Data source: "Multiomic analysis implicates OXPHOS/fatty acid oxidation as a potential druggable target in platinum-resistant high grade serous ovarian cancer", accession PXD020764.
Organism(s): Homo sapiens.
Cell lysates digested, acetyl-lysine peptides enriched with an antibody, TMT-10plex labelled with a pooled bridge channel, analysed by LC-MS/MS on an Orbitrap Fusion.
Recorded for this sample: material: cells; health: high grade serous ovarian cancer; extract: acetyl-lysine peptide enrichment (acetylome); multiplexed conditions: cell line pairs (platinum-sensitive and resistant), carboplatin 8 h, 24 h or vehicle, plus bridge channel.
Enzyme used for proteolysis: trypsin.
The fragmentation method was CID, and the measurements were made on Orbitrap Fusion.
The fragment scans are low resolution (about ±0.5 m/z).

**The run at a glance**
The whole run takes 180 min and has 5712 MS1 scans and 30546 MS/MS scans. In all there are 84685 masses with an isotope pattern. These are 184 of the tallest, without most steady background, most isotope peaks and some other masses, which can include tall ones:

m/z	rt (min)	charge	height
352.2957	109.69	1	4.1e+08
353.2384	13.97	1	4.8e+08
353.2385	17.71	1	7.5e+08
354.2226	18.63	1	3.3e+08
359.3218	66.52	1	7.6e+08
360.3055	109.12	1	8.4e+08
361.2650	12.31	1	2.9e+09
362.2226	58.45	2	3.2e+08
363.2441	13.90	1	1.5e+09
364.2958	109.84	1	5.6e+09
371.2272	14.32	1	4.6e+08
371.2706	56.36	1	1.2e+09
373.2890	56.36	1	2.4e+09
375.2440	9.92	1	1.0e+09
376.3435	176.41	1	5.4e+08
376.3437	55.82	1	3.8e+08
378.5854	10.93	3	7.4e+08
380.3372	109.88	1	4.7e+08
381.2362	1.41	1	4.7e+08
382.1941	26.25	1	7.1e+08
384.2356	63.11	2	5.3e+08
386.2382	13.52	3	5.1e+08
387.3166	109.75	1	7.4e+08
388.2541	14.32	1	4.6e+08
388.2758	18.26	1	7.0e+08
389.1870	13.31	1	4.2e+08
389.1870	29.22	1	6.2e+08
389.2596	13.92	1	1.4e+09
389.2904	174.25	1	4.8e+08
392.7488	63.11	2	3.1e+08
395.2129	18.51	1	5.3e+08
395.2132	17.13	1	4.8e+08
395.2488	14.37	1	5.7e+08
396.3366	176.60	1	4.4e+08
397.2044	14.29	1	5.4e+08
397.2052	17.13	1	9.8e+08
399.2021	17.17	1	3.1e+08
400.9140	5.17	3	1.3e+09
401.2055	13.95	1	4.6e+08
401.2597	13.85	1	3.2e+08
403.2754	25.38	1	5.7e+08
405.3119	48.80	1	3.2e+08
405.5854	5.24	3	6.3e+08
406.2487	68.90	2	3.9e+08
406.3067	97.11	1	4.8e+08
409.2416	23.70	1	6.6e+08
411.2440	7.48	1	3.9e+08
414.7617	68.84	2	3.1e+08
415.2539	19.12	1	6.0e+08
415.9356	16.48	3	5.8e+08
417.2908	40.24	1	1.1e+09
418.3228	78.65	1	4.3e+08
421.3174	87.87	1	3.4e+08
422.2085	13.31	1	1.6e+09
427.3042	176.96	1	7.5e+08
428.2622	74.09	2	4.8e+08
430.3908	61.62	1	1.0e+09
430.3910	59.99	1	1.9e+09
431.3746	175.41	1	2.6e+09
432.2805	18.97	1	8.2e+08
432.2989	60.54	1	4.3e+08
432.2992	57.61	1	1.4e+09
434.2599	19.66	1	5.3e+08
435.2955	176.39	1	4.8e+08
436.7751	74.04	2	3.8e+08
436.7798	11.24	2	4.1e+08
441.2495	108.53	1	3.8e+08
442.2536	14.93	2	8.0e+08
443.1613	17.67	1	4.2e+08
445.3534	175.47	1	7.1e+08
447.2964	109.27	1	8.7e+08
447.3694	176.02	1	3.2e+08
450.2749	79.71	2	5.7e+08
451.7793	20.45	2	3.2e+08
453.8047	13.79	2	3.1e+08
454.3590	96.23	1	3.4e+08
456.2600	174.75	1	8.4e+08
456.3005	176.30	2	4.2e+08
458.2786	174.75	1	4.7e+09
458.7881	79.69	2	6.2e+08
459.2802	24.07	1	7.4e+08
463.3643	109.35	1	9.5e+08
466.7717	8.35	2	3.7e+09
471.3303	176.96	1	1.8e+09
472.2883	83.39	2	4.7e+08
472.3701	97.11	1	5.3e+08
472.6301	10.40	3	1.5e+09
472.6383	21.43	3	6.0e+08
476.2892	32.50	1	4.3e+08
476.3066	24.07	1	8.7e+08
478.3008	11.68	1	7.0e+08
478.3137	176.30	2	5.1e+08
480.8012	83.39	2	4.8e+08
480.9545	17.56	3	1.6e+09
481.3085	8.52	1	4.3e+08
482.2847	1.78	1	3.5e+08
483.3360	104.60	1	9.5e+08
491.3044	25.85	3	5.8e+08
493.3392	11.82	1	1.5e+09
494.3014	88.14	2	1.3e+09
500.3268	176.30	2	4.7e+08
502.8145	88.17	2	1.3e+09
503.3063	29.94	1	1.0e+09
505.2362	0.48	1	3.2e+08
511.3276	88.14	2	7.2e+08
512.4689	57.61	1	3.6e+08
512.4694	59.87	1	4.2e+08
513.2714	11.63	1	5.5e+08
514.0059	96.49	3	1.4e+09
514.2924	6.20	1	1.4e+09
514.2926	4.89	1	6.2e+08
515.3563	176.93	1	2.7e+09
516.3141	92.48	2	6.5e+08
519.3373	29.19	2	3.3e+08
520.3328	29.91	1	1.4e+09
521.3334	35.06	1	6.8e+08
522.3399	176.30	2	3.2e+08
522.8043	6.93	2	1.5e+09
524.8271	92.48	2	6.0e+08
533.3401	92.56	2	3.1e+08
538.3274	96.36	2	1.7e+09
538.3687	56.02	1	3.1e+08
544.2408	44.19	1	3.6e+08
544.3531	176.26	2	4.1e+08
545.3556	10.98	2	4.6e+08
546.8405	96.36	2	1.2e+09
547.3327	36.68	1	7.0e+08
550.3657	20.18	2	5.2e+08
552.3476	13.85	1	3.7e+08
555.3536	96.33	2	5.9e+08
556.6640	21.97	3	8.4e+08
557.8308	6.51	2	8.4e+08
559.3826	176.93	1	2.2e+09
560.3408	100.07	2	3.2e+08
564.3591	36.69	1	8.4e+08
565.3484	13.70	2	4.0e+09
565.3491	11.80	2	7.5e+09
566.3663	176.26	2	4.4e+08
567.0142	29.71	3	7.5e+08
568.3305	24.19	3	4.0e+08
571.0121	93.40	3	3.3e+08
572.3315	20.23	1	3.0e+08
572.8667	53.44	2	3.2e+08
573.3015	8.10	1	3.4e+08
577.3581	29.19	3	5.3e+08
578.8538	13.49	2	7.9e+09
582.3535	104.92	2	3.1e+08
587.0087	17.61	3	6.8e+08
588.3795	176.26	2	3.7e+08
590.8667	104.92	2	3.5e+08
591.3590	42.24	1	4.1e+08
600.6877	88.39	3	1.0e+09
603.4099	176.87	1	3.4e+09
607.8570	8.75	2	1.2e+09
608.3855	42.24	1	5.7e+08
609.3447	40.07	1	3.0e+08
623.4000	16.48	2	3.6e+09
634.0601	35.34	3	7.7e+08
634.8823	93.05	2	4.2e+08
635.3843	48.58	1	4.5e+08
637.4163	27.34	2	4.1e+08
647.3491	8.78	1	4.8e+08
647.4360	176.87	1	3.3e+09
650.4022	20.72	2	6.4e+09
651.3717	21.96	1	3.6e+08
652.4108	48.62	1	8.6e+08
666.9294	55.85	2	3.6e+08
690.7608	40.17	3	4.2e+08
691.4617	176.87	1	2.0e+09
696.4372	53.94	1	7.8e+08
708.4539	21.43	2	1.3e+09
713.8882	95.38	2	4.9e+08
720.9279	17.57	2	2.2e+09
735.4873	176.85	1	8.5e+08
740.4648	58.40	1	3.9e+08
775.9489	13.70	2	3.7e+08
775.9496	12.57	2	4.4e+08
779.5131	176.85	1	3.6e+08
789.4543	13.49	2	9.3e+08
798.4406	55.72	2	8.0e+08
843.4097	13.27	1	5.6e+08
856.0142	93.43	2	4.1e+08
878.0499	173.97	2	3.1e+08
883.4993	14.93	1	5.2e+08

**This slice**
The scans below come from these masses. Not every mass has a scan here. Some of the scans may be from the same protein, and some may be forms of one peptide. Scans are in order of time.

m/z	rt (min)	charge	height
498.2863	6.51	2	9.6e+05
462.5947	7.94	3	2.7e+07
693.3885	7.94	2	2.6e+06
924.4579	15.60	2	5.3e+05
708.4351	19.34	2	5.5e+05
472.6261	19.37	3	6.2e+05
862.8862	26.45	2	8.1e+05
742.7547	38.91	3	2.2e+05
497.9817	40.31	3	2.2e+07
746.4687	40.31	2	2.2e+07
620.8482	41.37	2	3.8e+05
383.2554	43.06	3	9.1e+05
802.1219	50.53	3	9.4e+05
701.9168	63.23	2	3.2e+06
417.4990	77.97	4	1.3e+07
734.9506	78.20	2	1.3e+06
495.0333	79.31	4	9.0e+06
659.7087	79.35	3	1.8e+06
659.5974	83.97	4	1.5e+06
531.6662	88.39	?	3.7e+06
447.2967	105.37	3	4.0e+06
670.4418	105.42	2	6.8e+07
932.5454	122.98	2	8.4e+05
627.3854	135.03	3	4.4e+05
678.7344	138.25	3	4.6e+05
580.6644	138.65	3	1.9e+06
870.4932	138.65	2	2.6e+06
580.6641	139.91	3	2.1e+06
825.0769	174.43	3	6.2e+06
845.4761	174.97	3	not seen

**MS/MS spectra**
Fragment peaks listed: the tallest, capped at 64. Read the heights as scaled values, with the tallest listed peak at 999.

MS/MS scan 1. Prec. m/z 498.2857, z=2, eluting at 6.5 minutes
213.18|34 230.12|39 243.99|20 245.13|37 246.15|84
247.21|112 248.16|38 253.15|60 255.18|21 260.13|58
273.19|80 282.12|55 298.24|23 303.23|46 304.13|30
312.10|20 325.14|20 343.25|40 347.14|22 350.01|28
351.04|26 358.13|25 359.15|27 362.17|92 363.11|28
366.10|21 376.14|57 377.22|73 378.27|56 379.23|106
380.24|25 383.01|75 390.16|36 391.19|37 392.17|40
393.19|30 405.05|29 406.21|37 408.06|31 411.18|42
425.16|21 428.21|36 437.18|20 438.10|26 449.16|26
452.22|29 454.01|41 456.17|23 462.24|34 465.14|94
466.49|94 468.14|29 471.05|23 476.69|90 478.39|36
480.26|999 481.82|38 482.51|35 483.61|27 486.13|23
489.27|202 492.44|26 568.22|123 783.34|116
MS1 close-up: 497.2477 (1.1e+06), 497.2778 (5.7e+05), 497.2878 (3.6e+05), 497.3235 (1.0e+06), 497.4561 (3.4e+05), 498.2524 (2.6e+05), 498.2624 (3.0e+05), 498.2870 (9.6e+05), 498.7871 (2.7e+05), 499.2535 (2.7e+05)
Identified fragments: nothing assigned
Call: not identified

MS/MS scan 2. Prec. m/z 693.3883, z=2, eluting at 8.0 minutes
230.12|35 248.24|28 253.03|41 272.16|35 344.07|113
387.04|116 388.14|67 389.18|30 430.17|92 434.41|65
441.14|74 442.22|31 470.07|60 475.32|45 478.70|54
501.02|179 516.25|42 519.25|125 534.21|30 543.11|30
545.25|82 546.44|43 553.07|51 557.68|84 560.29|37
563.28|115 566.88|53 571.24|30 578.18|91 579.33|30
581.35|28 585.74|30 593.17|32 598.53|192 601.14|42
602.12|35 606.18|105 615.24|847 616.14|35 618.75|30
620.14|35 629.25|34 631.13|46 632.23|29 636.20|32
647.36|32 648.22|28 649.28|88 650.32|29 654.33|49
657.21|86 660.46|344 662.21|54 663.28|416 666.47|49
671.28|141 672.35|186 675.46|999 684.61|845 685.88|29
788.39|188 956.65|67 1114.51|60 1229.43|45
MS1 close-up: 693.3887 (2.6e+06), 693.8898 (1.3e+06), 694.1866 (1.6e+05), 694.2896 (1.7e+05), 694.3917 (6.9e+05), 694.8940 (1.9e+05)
Identified fragments: {"y(2)+ +PR": 272.16, "y(4)+ +K(+42.01)R": 598.53, "y(8)+": 956.65, "b(2)+ +(+229.16)-AE": 430.17, "b(3)+ +A": 501.02, "b(6)+ +TGE": 788.39, "b(8)+ +K(+42.01)R": 1114.51, "y(4)-NH3+": 581.35, "prec-H2O++": 684.61}
Call: (+229.16)-AEATGEK(+42.01)RPR
Reliability: very strong
From: High mobility group protein HMGI-C (HMGA2, P52926)

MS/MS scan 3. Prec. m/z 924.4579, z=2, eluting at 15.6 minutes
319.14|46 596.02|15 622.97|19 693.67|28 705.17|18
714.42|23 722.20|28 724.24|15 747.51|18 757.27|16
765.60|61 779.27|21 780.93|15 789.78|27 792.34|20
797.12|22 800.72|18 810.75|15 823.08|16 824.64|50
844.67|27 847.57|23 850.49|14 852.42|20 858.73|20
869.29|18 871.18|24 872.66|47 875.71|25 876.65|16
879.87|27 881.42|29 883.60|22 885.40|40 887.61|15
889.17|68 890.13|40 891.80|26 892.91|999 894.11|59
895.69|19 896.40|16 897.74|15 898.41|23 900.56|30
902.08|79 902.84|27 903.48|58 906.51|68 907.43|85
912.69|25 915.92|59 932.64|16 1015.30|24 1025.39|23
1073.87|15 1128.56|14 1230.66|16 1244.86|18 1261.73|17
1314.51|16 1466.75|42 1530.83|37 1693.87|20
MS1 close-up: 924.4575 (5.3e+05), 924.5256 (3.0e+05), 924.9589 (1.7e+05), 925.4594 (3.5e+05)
Identified fragments: {"y(8)+": 912.69}
Call: (+42.01)-M(+15.99)EVK(+42.01)PPPGRPQPDSGR
Reliability: weak
Other candidates: (+229.16)-AADAAC(+57.02)NGLPGSDSRR selected as M+1 - very weak
From: Heterogeneous nuclear ribonucleoprotein A3 (HNRNPA3, P51991), if the peptide is right

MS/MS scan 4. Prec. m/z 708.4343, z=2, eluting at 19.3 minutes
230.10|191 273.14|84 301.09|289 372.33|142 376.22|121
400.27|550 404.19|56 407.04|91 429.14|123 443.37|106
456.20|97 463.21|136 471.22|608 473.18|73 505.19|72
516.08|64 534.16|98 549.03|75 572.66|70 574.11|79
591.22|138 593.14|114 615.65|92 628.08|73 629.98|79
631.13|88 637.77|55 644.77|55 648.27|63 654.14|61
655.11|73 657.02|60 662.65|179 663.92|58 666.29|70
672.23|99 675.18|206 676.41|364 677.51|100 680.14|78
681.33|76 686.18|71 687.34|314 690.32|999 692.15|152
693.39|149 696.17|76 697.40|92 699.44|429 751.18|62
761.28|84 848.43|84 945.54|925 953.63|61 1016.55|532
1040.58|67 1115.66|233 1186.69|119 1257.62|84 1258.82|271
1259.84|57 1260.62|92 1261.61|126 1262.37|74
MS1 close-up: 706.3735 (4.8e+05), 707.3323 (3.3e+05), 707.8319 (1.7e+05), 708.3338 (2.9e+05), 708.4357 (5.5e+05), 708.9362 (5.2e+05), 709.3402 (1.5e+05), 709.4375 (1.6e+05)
Identified fragments: {"y(1)+ +K(+229.16)": 376.22, "y(2)+ +S": 463.21, "y(3)+ +Q": 591.22, "y(4)+ +K(+42.01)": 761.28, "y(5)+ +S": 848.43, "y(6)+ +P": 945.54, "y(6)++": 473.18, "y(7)+ +A": 1016.55, "y(8)+ +V": 1115.66, "b(1)+ +(+229.16)-A": 301.09, "b(2)+ +V": 400.27, "b(3)+ +A": 471.22, "b(7)+": 953.63, "b(8)+ +S": 1040.58, "a(1)+": 273.14, "a(3)+": 443.37, "a(2)+ or y(4)-H2O++": 372.33, "prec-H2O++": 699.44}
Call: (+229.16)-AVAPSK(+42.01)QSK(+229.16)
Reliability: very strong
From: CCAAT/enhancer-binding protein gamma (CEBPG, P53567)

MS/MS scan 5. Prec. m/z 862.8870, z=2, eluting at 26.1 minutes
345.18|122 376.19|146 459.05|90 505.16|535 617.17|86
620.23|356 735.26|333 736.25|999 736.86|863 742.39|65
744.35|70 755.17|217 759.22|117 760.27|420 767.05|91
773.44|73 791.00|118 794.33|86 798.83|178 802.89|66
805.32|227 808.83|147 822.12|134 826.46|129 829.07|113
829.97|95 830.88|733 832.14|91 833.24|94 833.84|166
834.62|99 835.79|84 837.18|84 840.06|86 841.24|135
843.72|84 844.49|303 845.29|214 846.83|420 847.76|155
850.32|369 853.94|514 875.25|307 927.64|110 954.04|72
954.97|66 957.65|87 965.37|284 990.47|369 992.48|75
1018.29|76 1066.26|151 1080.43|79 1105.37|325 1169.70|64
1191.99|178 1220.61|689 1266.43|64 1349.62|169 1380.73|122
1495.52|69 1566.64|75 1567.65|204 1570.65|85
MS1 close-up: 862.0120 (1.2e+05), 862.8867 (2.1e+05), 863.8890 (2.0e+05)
Identified fragments: {"y(1)+ +K(+229.16)": 376.19, "y(2)+ +E": 505.16, "y(3)+ +D": 620.23, "y(4)+ +D": 735.26, "y(5)+ +D": 850.32, "y(6)+ +D": 965.37, "y(7)+ +D": 1080.43, "y(8)+ +W": 1266.43, "b(1)+ +(+229.16)-D": 345.18, "b(2)+ +N": 459.05, "b(4)+ +WD": 760.27, "b(5)+ +D": 875.25, "b(6)+ +D": 990.47, "b(7)+ +D": 1105.37, "y(5)-NH3+": 833.24, "b(4)-H2O+": 742.39, "a(3)+": 617.17, "prec-H2O++": 853.94}
Call: (+229.16)-DNWDDDDDEK(+229.16)
Reliability: very strong
From: Eukaryotic translation initiation factor 3 subunit J (EIF3J, O75822)

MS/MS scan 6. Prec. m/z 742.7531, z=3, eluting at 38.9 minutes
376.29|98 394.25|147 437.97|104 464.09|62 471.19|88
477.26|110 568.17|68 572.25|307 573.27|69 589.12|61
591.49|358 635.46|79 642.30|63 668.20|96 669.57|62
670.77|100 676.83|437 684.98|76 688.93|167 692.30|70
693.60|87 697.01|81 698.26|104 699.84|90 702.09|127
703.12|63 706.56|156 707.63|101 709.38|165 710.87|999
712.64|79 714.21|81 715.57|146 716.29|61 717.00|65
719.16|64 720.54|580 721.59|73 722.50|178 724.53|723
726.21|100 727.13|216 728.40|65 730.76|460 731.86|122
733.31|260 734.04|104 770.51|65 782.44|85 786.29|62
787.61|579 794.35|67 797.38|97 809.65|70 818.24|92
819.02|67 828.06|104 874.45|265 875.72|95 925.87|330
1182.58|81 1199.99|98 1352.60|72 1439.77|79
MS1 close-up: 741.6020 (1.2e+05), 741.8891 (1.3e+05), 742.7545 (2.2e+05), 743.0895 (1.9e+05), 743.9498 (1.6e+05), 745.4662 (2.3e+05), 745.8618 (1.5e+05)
Identified fragments: {"y(1)+ +K(+229.16)": 376.29, "y(2)+ +T": 477.26, "y(3)+ +N": 591.49, "y(5)+ +PV": 787.61, "y(5)++": 394.25, "y(6)+ +S": 874.45, "y(6)++": 437.97, "y(10)++": 715.57, "y(12)++ +PQ": 828.06, "b(2)+ +(+229.16)-QI": 471.19, "b(3)+ +T": 572.25, "b(4)+ +P": 669.57, "b(5)+ +Q": 797.38, "b(8)+ +QQE": 1182.58, "b(9)+ +K(+42.01)": 1352.60, "b(9)++": 676.83, "b(10)+ +S": 1439.77, "b(10)++": 720.54, "b(13)++ +PVN": 875.72, "b(14)++ +T": 925.87, "y(10)-H2O++": 706.56, "b(12)-H2O++": 809.65, "b(3)+ M+1": 573.27}
Call: (+229.16)-QITPQQQEK(+42.01)SPVNTK(+229.16)
Reliability: very strong
From: DNA-dependent protein kinase catalytic subunit (PRKDC, P78527)

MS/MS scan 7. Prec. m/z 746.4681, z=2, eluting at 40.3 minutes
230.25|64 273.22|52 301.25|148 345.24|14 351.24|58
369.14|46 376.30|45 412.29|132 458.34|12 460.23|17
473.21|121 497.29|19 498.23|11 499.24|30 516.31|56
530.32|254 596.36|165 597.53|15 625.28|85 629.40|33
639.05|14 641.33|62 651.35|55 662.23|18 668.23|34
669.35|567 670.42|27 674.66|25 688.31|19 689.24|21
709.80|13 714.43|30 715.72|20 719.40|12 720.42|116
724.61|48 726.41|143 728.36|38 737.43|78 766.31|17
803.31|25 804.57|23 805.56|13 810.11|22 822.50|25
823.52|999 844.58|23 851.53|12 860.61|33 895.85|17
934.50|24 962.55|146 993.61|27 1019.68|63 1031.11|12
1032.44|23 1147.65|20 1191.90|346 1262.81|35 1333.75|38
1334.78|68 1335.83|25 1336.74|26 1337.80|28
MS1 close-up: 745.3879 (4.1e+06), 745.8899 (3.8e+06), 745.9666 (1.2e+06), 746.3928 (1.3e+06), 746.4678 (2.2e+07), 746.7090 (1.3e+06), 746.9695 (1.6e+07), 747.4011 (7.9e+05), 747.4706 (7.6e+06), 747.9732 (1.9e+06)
Identified fragments: {"y(1)+ +K(+229.16)": 376.30, "y(2)+ +P": 473.21, "y(3)+ +G": 530.32, "y(4)+ +V": 629.40, "y(5)+ +P": 726.41, "y(6)+ +P": 823.52, "y(6)++": 412.29, "y(7)+ +K(+42.01)": 993.61, "y(9)+ +PT": 1191.90, "y(9)++": 596.36, "b(1)+ +(+229.16)-A": 301.25, "b(3)+ +PT": 499.24, "b(4)+ +K(+42.01)": 669.35, "b(7)+ +PPV": 962.55, "b(8)+ +G": 1019.68, "b(4)-H2O+": 651.35, "a(1)+": 273.22, "a(4)+": 641.33, "a(7)+": 934.50, "prec-H2O++": 737.43, "b(4)+ M+1": 670.42}
Call: (+229.16)-APTK(+42.01)PPVGPK(+229.16)
Reliability: very strong
From: ELL-associated factor 1 (EAF1, Q96JC9)

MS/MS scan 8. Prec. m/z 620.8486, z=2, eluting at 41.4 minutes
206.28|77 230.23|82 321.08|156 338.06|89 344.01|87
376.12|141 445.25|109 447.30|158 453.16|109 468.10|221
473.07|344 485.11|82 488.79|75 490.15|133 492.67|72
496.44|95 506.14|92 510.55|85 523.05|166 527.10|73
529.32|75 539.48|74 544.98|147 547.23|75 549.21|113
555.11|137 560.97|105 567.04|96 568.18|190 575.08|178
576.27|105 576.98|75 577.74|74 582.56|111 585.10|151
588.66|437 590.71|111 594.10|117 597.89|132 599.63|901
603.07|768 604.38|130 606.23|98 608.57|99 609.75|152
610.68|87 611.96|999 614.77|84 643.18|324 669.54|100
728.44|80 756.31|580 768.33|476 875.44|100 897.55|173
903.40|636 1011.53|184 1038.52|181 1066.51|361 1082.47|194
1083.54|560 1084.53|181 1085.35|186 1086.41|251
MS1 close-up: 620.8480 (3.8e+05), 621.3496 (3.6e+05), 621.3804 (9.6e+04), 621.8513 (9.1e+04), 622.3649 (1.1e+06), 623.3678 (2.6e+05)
Identified fragments: {"y(2)+ +YR": 338.06, "y(3)+ +F": 485.11, "y(5)+ +K(+42.01)L": 768.33, "b(1)+ +(+229.16)-N": 344.01, "b(2)+ +E": 473.07, "b(3)+ +K(+42.01)": 643.18, "b(4)+ +L": 756.31, "b(5)+ +F": 903.40, "b(6)+ +Y": 1066.51, "y(2)-NH3+": 321.08, "y(3)-NH3+": 468.10, "a(2)+": 445.25, "a(4)+": 728.44, "a(5)+": 875.44, "a(6)+": 1038.52, "prec-H2O++": 611.96}
Call: (+229.16)-NEK(+42.01)LFYR
Reliability: very strong
From: NAD-dependent malic enzyme, mitochondrial (ME2, P23368) (or a close relative)

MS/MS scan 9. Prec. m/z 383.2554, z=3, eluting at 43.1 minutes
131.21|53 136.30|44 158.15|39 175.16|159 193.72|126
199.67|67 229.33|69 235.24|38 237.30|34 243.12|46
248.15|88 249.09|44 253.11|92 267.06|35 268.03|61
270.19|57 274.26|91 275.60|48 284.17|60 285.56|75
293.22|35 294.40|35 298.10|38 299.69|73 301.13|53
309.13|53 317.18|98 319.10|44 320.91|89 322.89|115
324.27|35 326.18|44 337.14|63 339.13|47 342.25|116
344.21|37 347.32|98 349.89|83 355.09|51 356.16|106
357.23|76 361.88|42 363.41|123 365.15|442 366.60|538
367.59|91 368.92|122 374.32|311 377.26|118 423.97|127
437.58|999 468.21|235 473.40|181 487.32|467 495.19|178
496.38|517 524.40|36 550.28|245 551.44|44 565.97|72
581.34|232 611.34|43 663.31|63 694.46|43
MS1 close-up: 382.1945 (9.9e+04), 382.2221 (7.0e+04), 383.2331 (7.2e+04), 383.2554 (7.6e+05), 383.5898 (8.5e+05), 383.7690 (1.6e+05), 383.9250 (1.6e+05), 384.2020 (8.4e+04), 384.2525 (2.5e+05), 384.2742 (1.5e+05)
Identified fragments: {"y(1)+ +R": 175.16, "y(2)+ +V": 274.26, "y(4)+ +LY": 550.28, "b(1)++ +(+229.16)-R": 193.72, "b(4)++ +VLL": 356.16, "b(6)++ +YV": 487.32, "b(4)-H2O++": 347.32, "y(3)+ or b(5)++": 437.58, "y(4)+ M+1": 551.44}
Call: (+229.16)-RVLLYVR
Reliability: very strong
From: Grainyhead-like protein 2 homolog (GRHL2, Q6ISB3) (or a close relative)

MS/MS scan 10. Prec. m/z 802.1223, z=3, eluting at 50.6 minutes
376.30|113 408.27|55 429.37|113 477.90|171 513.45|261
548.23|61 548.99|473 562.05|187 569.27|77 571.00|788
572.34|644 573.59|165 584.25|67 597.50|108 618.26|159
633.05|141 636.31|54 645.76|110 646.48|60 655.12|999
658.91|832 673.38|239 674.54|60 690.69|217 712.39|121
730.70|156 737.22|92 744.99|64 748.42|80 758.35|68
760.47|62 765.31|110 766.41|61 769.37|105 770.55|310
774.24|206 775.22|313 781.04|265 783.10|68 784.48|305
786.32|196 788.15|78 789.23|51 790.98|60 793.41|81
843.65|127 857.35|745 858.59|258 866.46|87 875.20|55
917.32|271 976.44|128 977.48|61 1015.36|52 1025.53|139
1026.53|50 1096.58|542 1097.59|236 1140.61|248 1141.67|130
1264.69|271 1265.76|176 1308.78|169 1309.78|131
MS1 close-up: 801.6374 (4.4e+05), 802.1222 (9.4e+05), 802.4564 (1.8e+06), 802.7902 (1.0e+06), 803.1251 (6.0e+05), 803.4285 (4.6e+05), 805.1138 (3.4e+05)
Identified fragments: {"y(1)+ +K(+229.16)": 376.30, "y(3)+ +PV": 572.34, "y(4)+ +T": 673.38, "y(8)+": 1140.61, "y(8)++": 571.00, "y(10)+ +PA": 1308.78, "y(10)++": 655.12, "b(4)+": 618.26, "b(6)+ +PA": 786.32, "b(7)+ +A": 857.35, "b(7)++": 429.37, "b(9)+ +PA": 1025.53, "b(10)+ +A": 1096.58, "b(10)++": 548.99, "b(11)++ +P": 597.50, "b(12)+ +A": 1264.69, "b(12)++": 633.05, "b(16)++": 866.46, "b(17)++ +T": 917.32, "a(6)+": 758.35, "y(11)++ or y(19)-H2O+++": 690.69, "y(4)+ M+1": 674.54, "b(10)+ M+1": 1097.59, "y(8)+ M+1": 1141.67, "b(12)+ M+1": 1265.76, "y(10)+ M+1": 1309.78}
Call: (+229.16)-SETAPAAPAAPAPAEK(+42.01)TPVK(+229.16)
Reliability: very strong
From: Histone H1.4 (H1-4, P10412)

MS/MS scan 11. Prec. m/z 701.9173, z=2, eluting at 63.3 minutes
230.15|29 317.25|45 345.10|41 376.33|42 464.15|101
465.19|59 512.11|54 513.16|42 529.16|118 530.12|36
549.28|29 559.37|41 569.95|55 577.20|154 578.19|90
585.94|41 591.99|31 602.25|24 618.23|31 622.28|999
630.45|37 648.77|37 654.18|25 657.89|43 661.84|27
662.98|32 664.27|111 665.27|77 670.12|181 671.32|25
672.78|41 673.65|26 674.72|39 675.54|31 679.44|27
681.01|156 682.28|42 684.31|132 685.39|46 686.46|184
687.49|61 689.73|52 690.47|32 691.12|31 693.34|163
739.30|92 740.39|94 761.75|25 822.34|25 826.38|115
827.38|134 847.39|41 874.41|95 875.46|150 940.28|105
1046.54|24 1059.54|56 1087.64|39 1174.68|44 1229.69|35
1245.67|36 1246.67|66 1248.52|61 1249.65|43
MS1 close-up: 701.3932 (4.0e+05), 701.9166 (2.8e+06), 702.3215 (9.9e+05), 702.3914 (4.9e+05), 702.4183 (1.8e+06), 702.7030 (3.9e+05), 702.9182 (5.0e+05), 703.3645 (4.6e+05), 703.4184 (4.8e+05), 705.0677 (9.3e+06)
Identified fragments: {"y(2)+ +K(+42.01)R": 345.10, "y(4)+ +PS": 529.16, "y(6)+ +PI": 739.30, "y(7)+ +S": 826.38, "b(1)+ +(+229.16)-S": 317.25, "b(2)+ +F": 464.15, "b(3)+ +I": 577.20, "b(4)+ +S": 664.27, "b(6)+ +PI": 874.41, "y(4)-NH3+": 512.11, "b(3)-H2O+": 559.37, "a(3)+": 549.28, "y(4)+ M+1": 530.12}
Call: (+229.16)-SFISPIPSK(+42.01)R
Reliability: very strong
From: Transcription factor 20 (TCF20, Q9UGU0)

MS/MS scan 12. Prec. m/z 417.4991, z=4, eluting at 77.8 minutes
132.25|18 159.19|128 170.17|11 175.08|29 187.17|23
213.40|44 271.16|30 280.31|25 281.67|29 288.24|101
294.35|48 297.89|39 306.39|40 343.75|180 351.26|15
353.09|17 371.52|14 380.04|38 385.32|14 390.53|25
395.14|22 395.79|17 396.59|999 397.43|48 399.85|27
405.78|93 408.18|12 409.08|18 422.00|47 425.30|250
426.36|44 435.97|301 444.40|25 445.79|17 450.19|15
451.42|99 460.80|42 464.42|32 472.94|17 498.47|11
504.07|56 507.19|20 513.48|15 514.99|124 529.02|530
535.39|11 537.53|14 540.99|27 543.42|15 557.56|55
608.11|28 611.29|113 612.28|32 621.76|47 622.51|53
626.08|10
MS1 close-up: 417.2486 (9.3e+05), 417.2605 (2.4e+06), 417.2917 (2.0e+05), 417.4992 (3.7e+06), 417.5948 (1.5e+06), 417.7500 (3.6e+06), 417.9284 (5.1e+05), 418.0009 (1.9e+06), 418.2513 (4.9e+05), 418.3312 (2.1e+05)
Identified fragments: {"y(1)+ +R": 175.08, "y(2)+ +L": 288.24, "y(3)+ +H": 425.30, "y(4)+ +W": 611.29, "y(4)++": 306.39, "y(7)++ +PWW": 540.99, "b(3)++ +(+229.16)-K(+229.16)PW": 435.97, "b(4)++ +W": 529.02, "y(2)-NH3+": 271.16, "Imm-W": 159.19, "y(3)+ M+1": 426.36, "y(4)+ M+1": 612.28}
Call: (+229.16)-K(+229.16)PWWWHLR
Reliability: very strong
From: Cystathionine beta-synthase (CBS, P35520)

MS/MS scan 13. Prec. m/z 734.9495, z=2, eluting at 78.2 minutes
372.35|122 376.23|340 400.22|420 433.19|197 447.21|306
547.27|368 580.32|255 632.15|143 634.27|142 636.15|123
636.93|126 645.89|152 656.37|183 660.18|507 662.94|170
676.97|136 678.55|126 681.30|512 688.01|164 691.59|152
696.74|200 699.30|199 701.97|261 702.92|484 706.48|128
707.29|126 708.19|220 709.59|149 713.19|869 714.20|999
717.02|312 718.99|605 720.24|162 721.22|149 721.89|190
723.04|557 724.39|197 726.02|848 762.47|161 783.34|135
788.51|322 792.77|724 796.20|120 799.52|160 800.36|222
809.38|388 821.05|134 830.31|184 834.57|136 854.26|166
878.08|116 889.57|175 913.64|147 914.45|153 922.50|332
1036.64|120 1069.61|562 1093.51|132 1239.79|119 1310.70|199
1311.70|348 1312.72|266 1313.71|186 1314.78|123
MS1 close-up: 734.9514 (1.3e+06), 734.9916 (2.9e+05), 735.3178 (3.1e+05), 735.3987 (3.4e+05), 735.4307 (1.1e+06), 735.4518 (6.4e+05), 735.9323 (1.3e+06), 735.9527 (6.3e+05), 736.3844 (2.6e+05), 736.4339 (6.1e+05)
Identified fragments: {"y(1)+ +K(+229.16)": 376.23, "y(2)+ +G": 433.19, "y(3)+ +F": 580.32, "y(4)+ +T": 681.30, "y(5)+ +Q": 809.38, "y(6)+ +I": 922.50, "y(7)+ +F": 1069.61, "b(1)+ +(+229.16)-K(+42.01)": 400.22, "b(2)+ +F": 547.27, "b(4)+ +IQ": 788.51, "b(5)+ +T": 889.57, "b(6)+ +F": 1036.64, "b(7)+ +G": 1093.51, "a(1)+": 372.35, "prec-H2O++": 726.02}
Call: (+229.16)-K(+42.01)FIQTFGK(+229.16)
Reliability: very strong
From: DNA-dependent protein kinase catalytic subunit (PRKDC, P78527)

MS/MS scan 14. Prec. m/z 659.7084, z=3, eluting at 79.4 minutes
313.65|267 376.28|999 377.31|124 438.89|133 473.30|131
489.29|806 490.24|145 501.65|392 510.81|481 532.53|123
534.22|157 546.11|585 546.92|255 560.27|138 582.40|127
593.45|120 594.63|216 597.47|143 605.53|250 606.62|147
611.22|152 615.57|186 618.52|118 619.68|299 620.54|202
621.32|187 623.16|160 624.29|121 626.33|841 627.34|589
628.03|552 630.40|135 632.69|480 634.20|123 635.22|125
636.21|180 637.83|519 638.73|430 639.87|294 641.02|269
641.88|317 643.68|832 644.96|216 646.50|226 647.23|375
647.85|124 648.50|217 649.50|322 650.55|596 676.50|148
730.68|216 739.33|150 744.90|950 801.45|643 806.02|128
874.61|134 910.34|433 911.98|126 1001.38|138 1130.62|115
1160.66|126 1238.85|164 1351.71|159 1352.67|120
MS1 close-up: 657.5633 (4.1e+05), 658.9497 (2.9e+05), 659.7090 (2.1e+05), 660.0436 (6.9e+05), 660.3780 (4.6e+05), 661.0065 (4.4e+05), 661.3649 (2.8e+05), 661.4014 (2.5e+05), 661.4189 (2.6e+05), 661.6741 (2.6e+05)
Identified fragments: {"y(1)+ +K(+229.16)": 376.28, "y(2)+ +I": 489.29, "y(3)+ +H": 626.33, "y(3)++": 313.65, "y(4)+ +L": 739.33, "y(12)++": 806.02, "b(5)++": 438.89, "b(7)++ +SG": 510.81, "b(8)++ +A": 546.11, "b(9)++ +F": 619.68, "b(10)+ +L": 1351.71, "b(10)++": 676.50, "b(11)++ +H": 744.90, "b(12)++ +I": 801.45, "b(6)-H2O++": 473.30, "a(3)+": 630.40, "y(1)+ M+1": 377.31, "y(2)+ M+1": 490.24, "b(10)+ M+1": 1352.67}
Call: (+229.16)-HYQFASGAFLHIK(+229.16)
Reliability: very strong
From: Programmed cell death 6-interacting protein (PDCD6IP, Q8WUM4)

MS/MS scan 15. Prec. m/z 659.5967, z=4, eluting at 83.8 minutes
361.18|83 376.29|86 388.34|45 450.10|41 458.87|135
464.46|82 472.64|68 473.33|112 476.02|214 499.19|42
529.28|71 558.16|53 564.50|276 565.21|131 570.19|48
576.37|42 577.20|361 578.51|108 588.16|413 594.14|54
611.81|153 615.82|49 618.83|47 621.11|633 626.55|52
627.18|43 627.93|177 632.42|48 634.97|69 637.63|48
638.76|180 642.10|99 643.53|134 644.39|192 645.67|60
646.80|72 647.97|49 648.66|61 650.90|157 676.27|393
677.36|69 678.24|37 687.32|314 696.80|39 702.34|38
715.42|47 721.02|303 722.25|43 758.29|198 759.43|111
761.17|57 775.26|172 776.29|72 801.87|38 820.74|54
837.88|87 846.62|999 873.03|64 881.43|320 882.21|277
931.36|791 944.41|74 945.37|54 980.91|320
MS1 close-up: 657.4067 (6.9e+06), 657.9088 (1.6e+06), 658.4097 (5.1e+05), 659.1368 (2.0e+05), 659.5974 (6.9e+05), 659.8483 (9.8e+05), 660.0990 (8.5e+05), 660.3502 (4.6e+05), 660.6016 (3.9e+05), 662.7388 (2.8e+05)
Identified fragments: {"y(3)+ +GER": 361.18, "y(4)+ +D": 476.02, "y(5)+ +T": 577.20, "y(6)+ +V": 676.27, "y(7)+ +V": 775.26, "y(9)++ +AV": 473.33, "y(15)++": 846.62, "b(3)+ +(+229.16)-SIV": 529.28, "b(4)+ +D": 644.39, "b(6)+ +NW": 944.41, "b(13)++": 881.43, "b(13)+++": 588.16, "b(14)++ +V": 931.36, "b(14)+++": 621.11, "b(15)++ +V": 980.91, "b(16)+++ +V": 687.32, "b(17)+++ +T": 721.02, "b(12)+++ or y(15)+++": 564.50, "b(5)+ or y(7)-NH3+": 758.29, "y(6)+ M+1": 677.36, "y(7)+ M+1": 776.29}
Call: (+229.16)-SIVDNWPENHVK(+42.01)AVVVTDGER
Reliability: very strong
From: NAD-dependent malic enzyme, mitochondrial (ME2, P23368)

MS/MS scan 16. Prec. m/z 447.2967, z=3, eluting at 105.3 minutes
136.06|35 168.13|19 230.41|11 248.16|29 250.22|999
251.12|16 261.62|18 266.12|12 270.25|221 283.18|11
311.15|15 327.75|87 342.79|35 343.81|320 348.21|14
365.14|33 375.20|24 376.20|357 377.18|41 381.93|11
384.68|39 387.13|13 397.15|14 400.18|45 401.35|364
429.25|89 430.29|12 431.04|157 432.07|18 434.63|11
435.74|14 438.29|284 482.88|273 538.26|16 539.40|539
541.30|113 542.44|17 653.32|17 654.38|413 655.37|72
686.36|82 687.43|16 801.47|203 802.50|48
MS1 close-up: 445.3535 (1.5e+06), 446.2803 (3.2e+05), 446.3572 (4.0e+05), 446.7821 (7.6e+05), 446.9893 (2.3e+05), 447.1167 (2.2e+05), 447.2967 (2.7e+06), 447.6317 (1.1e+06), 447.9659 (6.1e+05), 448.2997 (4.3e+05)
Identified fragments: {"y(1)+ +K(+229.16)": 376.20, "y(2)+ +Y": 539.40, "y(2)++": 270.25, "y(3)+ +F": 686.36, "y(3)++": 343.81, "y(4)++ +L": 400.18, "b(3)+ +(+229.16)-IVV": 541.30, "b(4)+ +L": 654.38, "b(4)++": 327.75, "b(5)+ +F": 801.47, "b(5)++": 401.35, "b(6)++ +Y": 482.88, "Imm-Y": 136.06, "y(1)+ M+1": 377.18, "b(3)+ M+1": 542.44, "b(4)+ M+1": 655.37, "y(3)+ M+1": 687.43, "b(5)+ M+1": 802.50}
Call: (+229.16)-IVVLFYK(+229.16)
Reliability: very strong
From: eIF5-mimic protein 1 (BZW2, Q9Y6E2) (or a close relative)

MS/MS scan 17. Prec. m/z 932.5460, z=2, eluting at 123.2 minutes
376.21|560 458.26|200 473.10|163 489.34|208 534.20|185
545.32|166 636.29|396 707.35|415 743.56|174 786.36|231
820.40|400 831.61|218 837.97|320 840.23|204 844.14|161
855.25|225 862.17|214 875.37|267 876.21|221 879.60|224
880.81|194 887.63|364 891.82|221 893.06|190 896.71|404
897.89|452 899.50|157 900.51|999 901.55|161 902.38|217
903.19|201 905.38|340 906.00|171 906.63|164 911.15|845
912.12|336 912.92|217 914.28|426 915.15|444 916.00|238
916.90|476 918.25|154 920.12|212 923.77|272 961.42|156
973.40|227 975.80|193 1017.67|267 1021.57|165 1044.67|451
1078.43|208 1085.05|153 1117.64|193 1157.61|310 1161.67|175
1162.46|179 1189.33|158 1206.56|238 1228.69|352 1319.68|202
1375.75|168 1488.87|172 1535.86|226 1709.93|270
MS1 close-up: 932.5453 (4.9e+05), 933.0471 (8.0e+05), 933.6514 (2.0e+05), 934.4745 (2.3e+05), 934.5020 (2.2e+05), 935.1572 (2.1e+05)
Identified fragments: {"y(1)+ +K(+229.16)": 376.21, "y(2)+ +L": 489.34, "y(3)+ +F": 636.29, "y(4)+ +A": 707.35, "y(5)+ +I": 820.40, "y(7)+ +EE": 1078.43, "y(8)+ +Q": 1206.56, "y(9)+ +L": 1319.68, "y(11)+ +ES": 1535.86, "b(2)+ +(+229.16)-VE": 458.26, "b(3)+ +S": 545.32, "b(5)+ +LQ": 786.36, "b(7)+ +EE": 1044.67, "b(8)+ +I": 1157.61, "b(9)+ +A": 1228.69, "b(10)+ +F": 1375.75, "b(11)+ +L": 1488.87, "prec-H2O++": 923.77}
Call: (+229.16)-VESLQEEIAFLK(+229.16)
Reliability: very strong
From: Vimentin (VIM, P08670)

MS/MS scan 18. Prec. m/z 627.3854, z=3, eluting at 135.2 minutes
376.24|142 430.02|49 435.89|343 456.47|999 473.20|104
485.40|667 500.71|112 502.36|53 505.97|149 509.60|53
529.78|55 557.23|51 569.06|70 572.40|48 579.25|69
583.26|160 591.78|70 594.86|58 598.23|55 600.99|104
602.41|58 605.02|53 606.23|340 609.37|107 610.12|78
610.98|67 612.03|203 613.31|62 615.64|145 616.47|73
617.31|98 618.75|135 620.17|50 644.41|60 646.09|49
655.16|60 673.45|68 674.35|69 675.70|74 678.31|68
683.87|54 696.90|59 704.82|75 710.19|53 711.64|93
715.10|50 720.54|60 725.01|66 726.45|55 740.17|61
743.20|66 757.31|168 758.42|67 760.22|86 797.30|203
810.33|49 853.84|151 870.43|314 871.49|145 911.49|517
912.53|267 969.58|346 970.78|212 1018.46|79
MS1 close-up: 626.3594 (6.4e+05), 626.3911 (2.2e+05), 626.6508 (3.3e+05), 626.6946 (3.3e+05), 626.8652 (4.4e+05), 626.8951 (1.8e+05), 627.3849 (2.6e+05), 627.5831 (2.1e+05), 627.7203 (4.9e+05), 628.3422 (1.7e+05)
Identified fragments: {"y(4)+": 557.23, "y(8)+": 911.49, "y(8)++": 456.47, "y(9)++ +V": 505.97, "y(11)++ +LL": 618.75, "b(4)+": 644.41, "b(5)+ +L": 757.31, "b(6)+ +L": 870.43, "b(6)++": 435.89, "b(7)+ +V": 969.58, "b(7)++": 485.40, "b(14)++": 853.84, "b(5)+ M+1": 758.42, "b(6)+ M+1": 871.49, "y(8)+ M+1": 912.53}
Call: (+229.16)-LDADLLVPASVK(+42.01)VLR
Reliability: very strong
From: PH-interacting protein (PHIP, Q8WWQ0)

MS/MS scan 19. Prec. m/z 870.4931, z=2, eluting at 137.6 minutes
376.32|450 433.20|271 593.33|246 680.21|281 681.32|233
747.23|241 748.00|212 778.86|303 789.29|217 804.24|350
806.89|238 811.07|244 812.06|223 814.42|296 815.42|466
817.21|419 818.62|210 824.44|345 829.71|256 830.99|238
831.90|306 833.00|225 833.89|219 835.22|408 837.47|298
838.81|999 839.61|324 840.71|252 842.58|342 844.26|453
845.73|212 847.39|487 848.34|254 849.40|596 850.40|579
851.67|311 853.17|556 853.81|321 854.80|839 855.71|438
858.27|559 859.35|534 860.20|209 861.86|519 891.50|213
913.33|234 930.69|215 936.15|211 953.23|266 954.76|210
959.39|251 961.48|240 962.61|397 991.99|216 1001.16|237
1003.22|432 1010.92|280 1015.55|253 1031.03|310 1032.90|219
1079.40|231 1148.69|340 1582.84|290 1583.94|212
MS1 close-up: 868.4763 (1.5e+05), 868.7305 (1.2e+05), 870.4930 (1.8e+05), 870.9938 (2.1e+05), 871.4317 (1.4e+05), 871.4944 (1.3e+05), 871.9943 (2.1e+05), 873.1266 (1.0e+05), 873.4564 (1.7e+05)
Identified fragments: {"y(1)+ +K(+229.16)": 376.32, "y(5)+": 814.42, "y(6)+ +F": 961.48, "b(3)+ +(+229.16)-TVY": 593.33, "b(4)+ +S": 680.21, "prec-H2O++": 861.86}
Call: (+229.16)-TVYSVFGFSFK(+229.16)
Reliability: strong
From: Threonine--tRNA ligase 1, cytoplasmic (TARS1, P26639)

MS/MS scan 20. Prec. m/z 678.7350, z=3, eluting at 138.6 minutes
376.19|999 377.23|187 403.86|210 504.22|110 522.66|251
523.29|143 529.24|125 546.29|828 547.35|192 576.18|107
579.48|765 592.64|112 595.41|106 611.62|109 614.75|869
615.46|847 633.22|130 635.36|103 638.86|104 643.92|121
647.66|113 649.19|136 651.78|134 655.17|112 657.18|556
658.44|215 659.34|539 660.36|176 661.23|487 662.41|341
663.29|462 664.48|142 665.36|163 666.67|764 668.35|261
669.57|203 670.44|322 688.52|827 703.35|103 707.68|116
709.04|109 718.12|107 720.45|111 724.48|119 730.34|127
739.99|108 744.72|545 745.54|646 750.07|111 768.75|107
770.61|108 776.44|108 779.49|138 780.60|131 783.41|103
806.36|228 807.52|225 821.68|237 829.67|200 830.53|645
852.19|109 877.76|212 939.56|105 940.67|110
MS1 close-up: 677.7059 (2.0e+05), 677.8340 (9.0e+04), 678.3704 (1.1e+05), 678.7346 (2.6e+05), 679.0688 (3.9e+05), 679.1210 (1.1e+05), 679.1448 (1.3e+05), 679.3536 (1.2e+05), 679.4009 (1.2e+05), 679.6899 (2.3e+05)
Against scan 17, the neutral mass is about 170.11 Da heavier. Shared peaks include scan 17's y(1)+. Moved by the same mass: scan 17's y(2)+ to 659.34 (y(3)+ here), y(3)+ to 806.36 (y(4)+ here).
Identified fragments: {"y(1)+ +K(+229.16)": 376.19, "y(2)+ +K(+42.01)": 546.29, "y(3)+ +L": 659.34, "y(4)+ +F": 806.36, "y(10)++": 745.54, "b(4)+": 658.44, "b(7)++ +QEE": 522.66, "b(8)++ +I": 579.48, "b(9)++ +A": 614.75, "b(10)++ +F": 688.52, "b(11)++ +L": 744.72, "y(1)+ M+1": 377.23, "y(2)+ M+1": 547.35, "y(3)+ M+1": 660.36}
Call: (+229.16)-VESLQEEIAFLK(+42.01)K(+229.16)
Reliability: very strong
From: Vimentin (VIM, P08670)

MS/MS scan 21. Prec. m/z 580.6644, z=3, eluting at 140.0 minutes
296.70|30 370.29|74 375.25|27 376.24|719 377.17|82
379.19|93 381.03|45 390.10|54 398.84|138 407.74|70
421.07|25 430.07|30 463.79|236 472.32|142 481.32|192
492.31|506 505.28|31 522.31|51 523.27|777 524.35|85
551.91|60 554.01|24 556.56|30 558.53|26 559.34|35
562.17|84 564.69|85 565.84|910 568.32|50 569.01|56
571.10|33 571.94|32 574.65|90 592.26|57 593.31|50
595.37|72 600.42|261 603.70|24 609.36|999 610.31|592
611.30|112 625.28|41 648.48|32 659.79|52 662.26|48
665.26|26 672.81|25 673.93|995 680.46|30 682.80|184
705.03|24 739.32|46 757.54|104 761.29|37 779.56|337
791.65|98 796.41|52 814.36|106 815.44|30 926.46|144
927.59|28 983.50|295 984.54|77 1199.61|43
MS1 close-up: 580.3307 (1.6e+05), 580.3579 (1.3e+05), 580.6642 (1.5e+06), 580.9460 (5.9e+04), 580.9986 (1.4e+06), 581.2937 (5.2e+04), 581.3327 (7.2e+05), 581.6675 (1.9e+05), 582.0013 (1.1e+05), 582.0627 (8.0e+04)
The same neutral mass as scan 19, at another charge, but 2 min later. Recurring here: scan 19's b(4)+, y(1)+ and y(5)+.
Identified fragments: {"y(1)+ +K(+229.16)": 376.24, "y(2)+ +F": 523.27, "y(3)+ +S": 610.31, "y(4)+ +F": 757.54, "y(4)++": 379.19, "y(5)+ +G": 814.36, "y(5)++": 407.74, "y(6)++ +F": 481.32, "b(4)+": 680.46, "b(5)+ +V": 779.56, "b(6)+ +F": 926.46, "b(6)++": 463.79, "b(7)+ +G": 983.50, "b(7)++": 492.31, "b(8)++ +F": 565.84, "b(9)++ +S": 609.36, "b(10)++ +F": 682.80, "y(2)-H2O+": 505.28, "y(3)-H2O+": 592.26, "y(4)-H2O+": 739.32, "y(5)-H2O+": 796.41, "y(5)-H2O++": 398.84, "y(6)-H2O++": 472.32, "b(4)-H2O+": 662.26, "b(9)-H2O+": 1199.61, "b(9)-H2O++": 600.42, "b(10)-H2O++": 673.93, "y(1)+ M+1": 377.17, "y(2)+ M+1": 524.35, "y(3)+ M+1": 611.30, "y(5)+ M+1": 815.44, "b(6)+ M+1": 927.59, "b(7)+ M+1": 984.54}
Call: (+229.16)-TVYSVFGFSFK(+229.16)
Reliability: very strong
From: Threonine--tRNA ligase 1, cytoplasmic (TARS1, P26639)

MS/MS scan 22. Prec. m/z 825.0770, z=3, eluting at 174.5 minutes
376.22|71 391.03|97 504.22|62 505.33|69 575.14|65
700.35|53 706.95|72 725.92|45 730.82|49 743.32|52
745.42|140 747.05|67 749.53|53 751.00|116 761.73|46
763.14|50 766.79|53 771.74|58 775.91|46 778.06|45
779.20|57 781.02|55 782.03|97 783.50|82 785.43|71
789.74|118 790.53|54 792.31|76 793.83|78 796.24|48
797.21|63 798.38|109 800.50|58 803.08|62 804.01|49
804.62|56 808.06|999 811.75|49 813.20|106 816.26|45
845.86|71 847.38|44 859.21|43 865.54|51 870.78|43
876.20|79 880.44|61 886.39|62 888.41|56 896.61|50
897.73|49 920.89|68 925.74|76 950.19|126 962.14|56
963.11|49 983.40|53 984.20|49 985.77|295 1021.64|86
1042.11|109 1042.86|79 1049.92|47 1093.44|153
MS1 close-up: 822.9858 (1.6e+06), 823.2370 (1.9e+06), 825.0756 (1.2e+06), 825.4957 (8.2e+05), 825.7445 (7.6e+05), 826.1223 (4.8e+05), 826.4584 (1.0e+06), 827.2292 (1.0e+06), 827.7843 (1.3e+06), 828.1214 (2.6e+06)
Identified fragments: {"y(3)+ +TDR": 391.03, "y(4)+ +I": 504.22, "y(5)+ +A": 575.14, "y(6)+ +K(+42.01)": 745.42, "b(7)+": 1093.44, "b(13)++": 950.19, "b(14)++ +A": 985.77, "b(15)++ +I": 1042.11}
Call: (+229.16)-TQQYDDLIDEFMK(+42.01)AITDR
Reliability: strong
From: NAD-dependent malic enzyme, mitochondrial (ME2, P23368)

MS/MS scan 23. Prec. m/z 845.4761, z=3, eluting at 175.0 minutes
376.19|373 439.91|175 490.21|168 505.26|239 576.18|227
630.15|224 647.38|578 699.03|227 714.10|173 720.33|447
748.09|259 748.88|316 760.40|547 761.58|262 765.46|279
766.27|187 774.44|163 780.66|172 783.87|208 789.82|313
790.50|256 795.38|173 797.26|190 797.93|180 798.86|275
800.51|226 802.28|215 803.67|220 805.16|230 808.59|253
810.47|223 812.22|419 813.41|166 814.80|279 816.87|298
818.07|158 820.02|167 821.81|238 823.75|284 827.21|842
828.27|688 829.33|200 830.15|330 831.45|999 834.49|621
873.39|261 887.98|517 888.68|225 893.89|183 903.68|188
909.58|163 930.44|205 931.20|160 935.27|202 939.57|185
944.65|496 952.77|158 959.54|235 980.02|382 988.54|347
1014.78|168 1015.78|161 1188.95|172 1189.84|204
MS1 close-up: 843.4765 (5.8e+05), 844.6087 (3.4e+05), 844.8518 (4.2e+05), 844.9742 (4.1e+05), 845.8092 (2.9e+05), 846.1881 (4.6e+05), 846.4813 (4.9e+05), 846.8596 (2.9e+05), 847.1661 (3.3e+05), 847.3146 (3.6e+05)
Identified fragments: {"y(1)+ +K(+229.16)": 376.19, "y(2)+ +E": 505.26, "y(3)+ +A": 576.18, "y(4)+ +A": 647.38, "y(5)+ +I": 760.40, "y(6)+ +I": 873.39, "y(7)+ +D": 988.54, "b(5)+": 765.46, "b(13)++": 831.45, "b(14)++ +I": 887.98, "b(15)++ +I": 944.65, "b(16)++ +A": 980.02, "y(5)+ M+1": 761.58}
Call: (+229.16)-AVAFFLESIAMHDIIAAEK(+229.16)
Reliability: very strong
From: DNA-dependent protein kinase catalytic subunit (PRKDC, P78527)

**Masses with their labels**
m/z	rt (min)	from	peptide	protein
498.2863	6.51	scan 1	unassigned	-
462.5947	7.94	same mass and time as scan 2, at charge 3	(+229.16)-AEATGEK(+42.01)RPR	HMGA2
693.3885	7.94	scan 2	(+229.16)-AEATGEK(+42.01)RPR	HMGA2
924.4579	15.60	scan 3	(+42.01)-M(+15.99)EVK(+42.01)PPPGRPQPDSGR (uncertain)	HNRNPA3, if the peptide is right
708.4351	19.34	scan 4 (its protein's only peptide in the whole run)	(+229.16)-AVAPSK(+42.01)QSK(+229.16)	CEBPG (rests on one peptide)
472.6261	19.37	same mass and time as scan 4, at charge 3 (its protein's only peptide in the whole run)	(+229.16)-AVAPSK(+42.01)QSK(+229.16)	CEBPG (rests on one peptide)
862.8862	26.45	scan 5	(+229.16)-DNWDDDDDEK(+229.16)	EIF3J
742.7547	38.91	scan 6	(+229.16)-QITPQQQEK(+42.01)SPVNTK(+229.16)	PRKDC
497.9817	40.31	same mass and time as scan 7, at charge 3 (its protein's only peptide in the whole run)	(+229.16)-APTK(+42.01)PPVGPK(+229.16)	EAF1 (rests on one peptide)
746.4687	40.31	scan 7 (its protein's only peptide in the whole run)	(+229.16)-APTK(+42.01)PPVGPK(+229.16)	EAF1 (rests on one peptide)
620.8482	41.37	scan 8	(+229.16)-NEK(+42.01)LFYR	ME2 (or a close relative)
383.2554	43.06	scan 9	(+229.16)-RVLLYVR	GRHL2 (or a close relative)
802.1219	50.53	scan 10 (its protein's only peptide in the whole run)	(+229.16)-SETAPAAPAAPAPAEK(+42.01)TPVK(+229.16)	H1-4 (rests on one peptide)
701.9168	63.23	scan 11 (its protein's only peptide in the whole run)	(+229.16)-SFISPIPSK(+42.01)R	TCF20 (rests on one peptide)
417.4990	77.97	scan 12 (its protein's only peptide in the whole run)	(+229.16)-K(+229.16)PWWWHLR	CBS (rests on one peptide)
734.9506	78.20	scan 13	(+229.16)-K(+42.01)FIQTFGK(+229.16)	PRKDC
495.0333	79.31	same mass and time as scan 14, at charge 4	(+229.16)-HYQFASGAFLHIK(+229.16)	PDCD6IP
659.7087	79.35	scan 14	(+229.16)-HYQFASGAFLHIK(+229.16)	PDCD6IP
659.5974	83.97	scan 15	(+229.16)-SIVDNWPENHVK(+42.01)AVVVTDGER	ME2
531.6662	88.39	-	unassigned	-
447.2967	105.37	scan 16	(+229.16)-IVVLFYK(+229.16)	BZW2 (or a close relative)
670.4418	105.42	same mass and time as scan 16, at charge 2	(+229.16)-IVVLFYK(+229.16)	BZW2 (or a close relative)
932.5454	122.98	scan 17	(+229.16)-VESLQEEIAFLK(+229.16)	VIM
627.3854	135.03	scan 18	(+229.16)-LDADLLVPASVK(+42.01)VLR	PHIP
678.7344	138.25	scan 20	(+229.16)-VESLQEEIAFLK(+42.01)K(+229.16)	VIM
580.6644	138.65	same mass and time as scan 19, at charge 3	(+229.16)-TVYSVFGFSFK(+229.16)	TARS1
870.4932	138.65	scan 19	(+229.16)-TVYSVFGFSFK(+229.16)	TARS1
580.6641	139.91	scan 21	(+229.16)-TVYSVFGFSFK(+229.16)	TARS1
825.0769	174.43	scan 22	(+229.16)-TQQYDDLIDEFMK(+42.01)AITDR	ME2
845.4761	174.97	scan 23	(+229.16)-AVAFFLESIAMHDIIAAEK(+229.16)	PRKDC

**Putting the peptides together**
- Scans 6, 13 and 23: 3 peptides of DNA-dependent protein kinase catalytic subunit (PRKDC, P78527). These scans cover residues 1043-1057, 1293-1311 and 3631-3638 of its 4128 residues.
- Scans 8, 15 and 22: 3 peptides of NAD-dependent malic enzyme, mitochondrial (ME2, P23368). These scans cover residues 92-98, 145-165 and 228-245 of its 584 residues. 1 of the peptides could also come from a close relative.
- Scans 17 and 20: 2 peptides of Vimentin (VIM, P08670). These scans cover residues 224-236 of its 466 residues.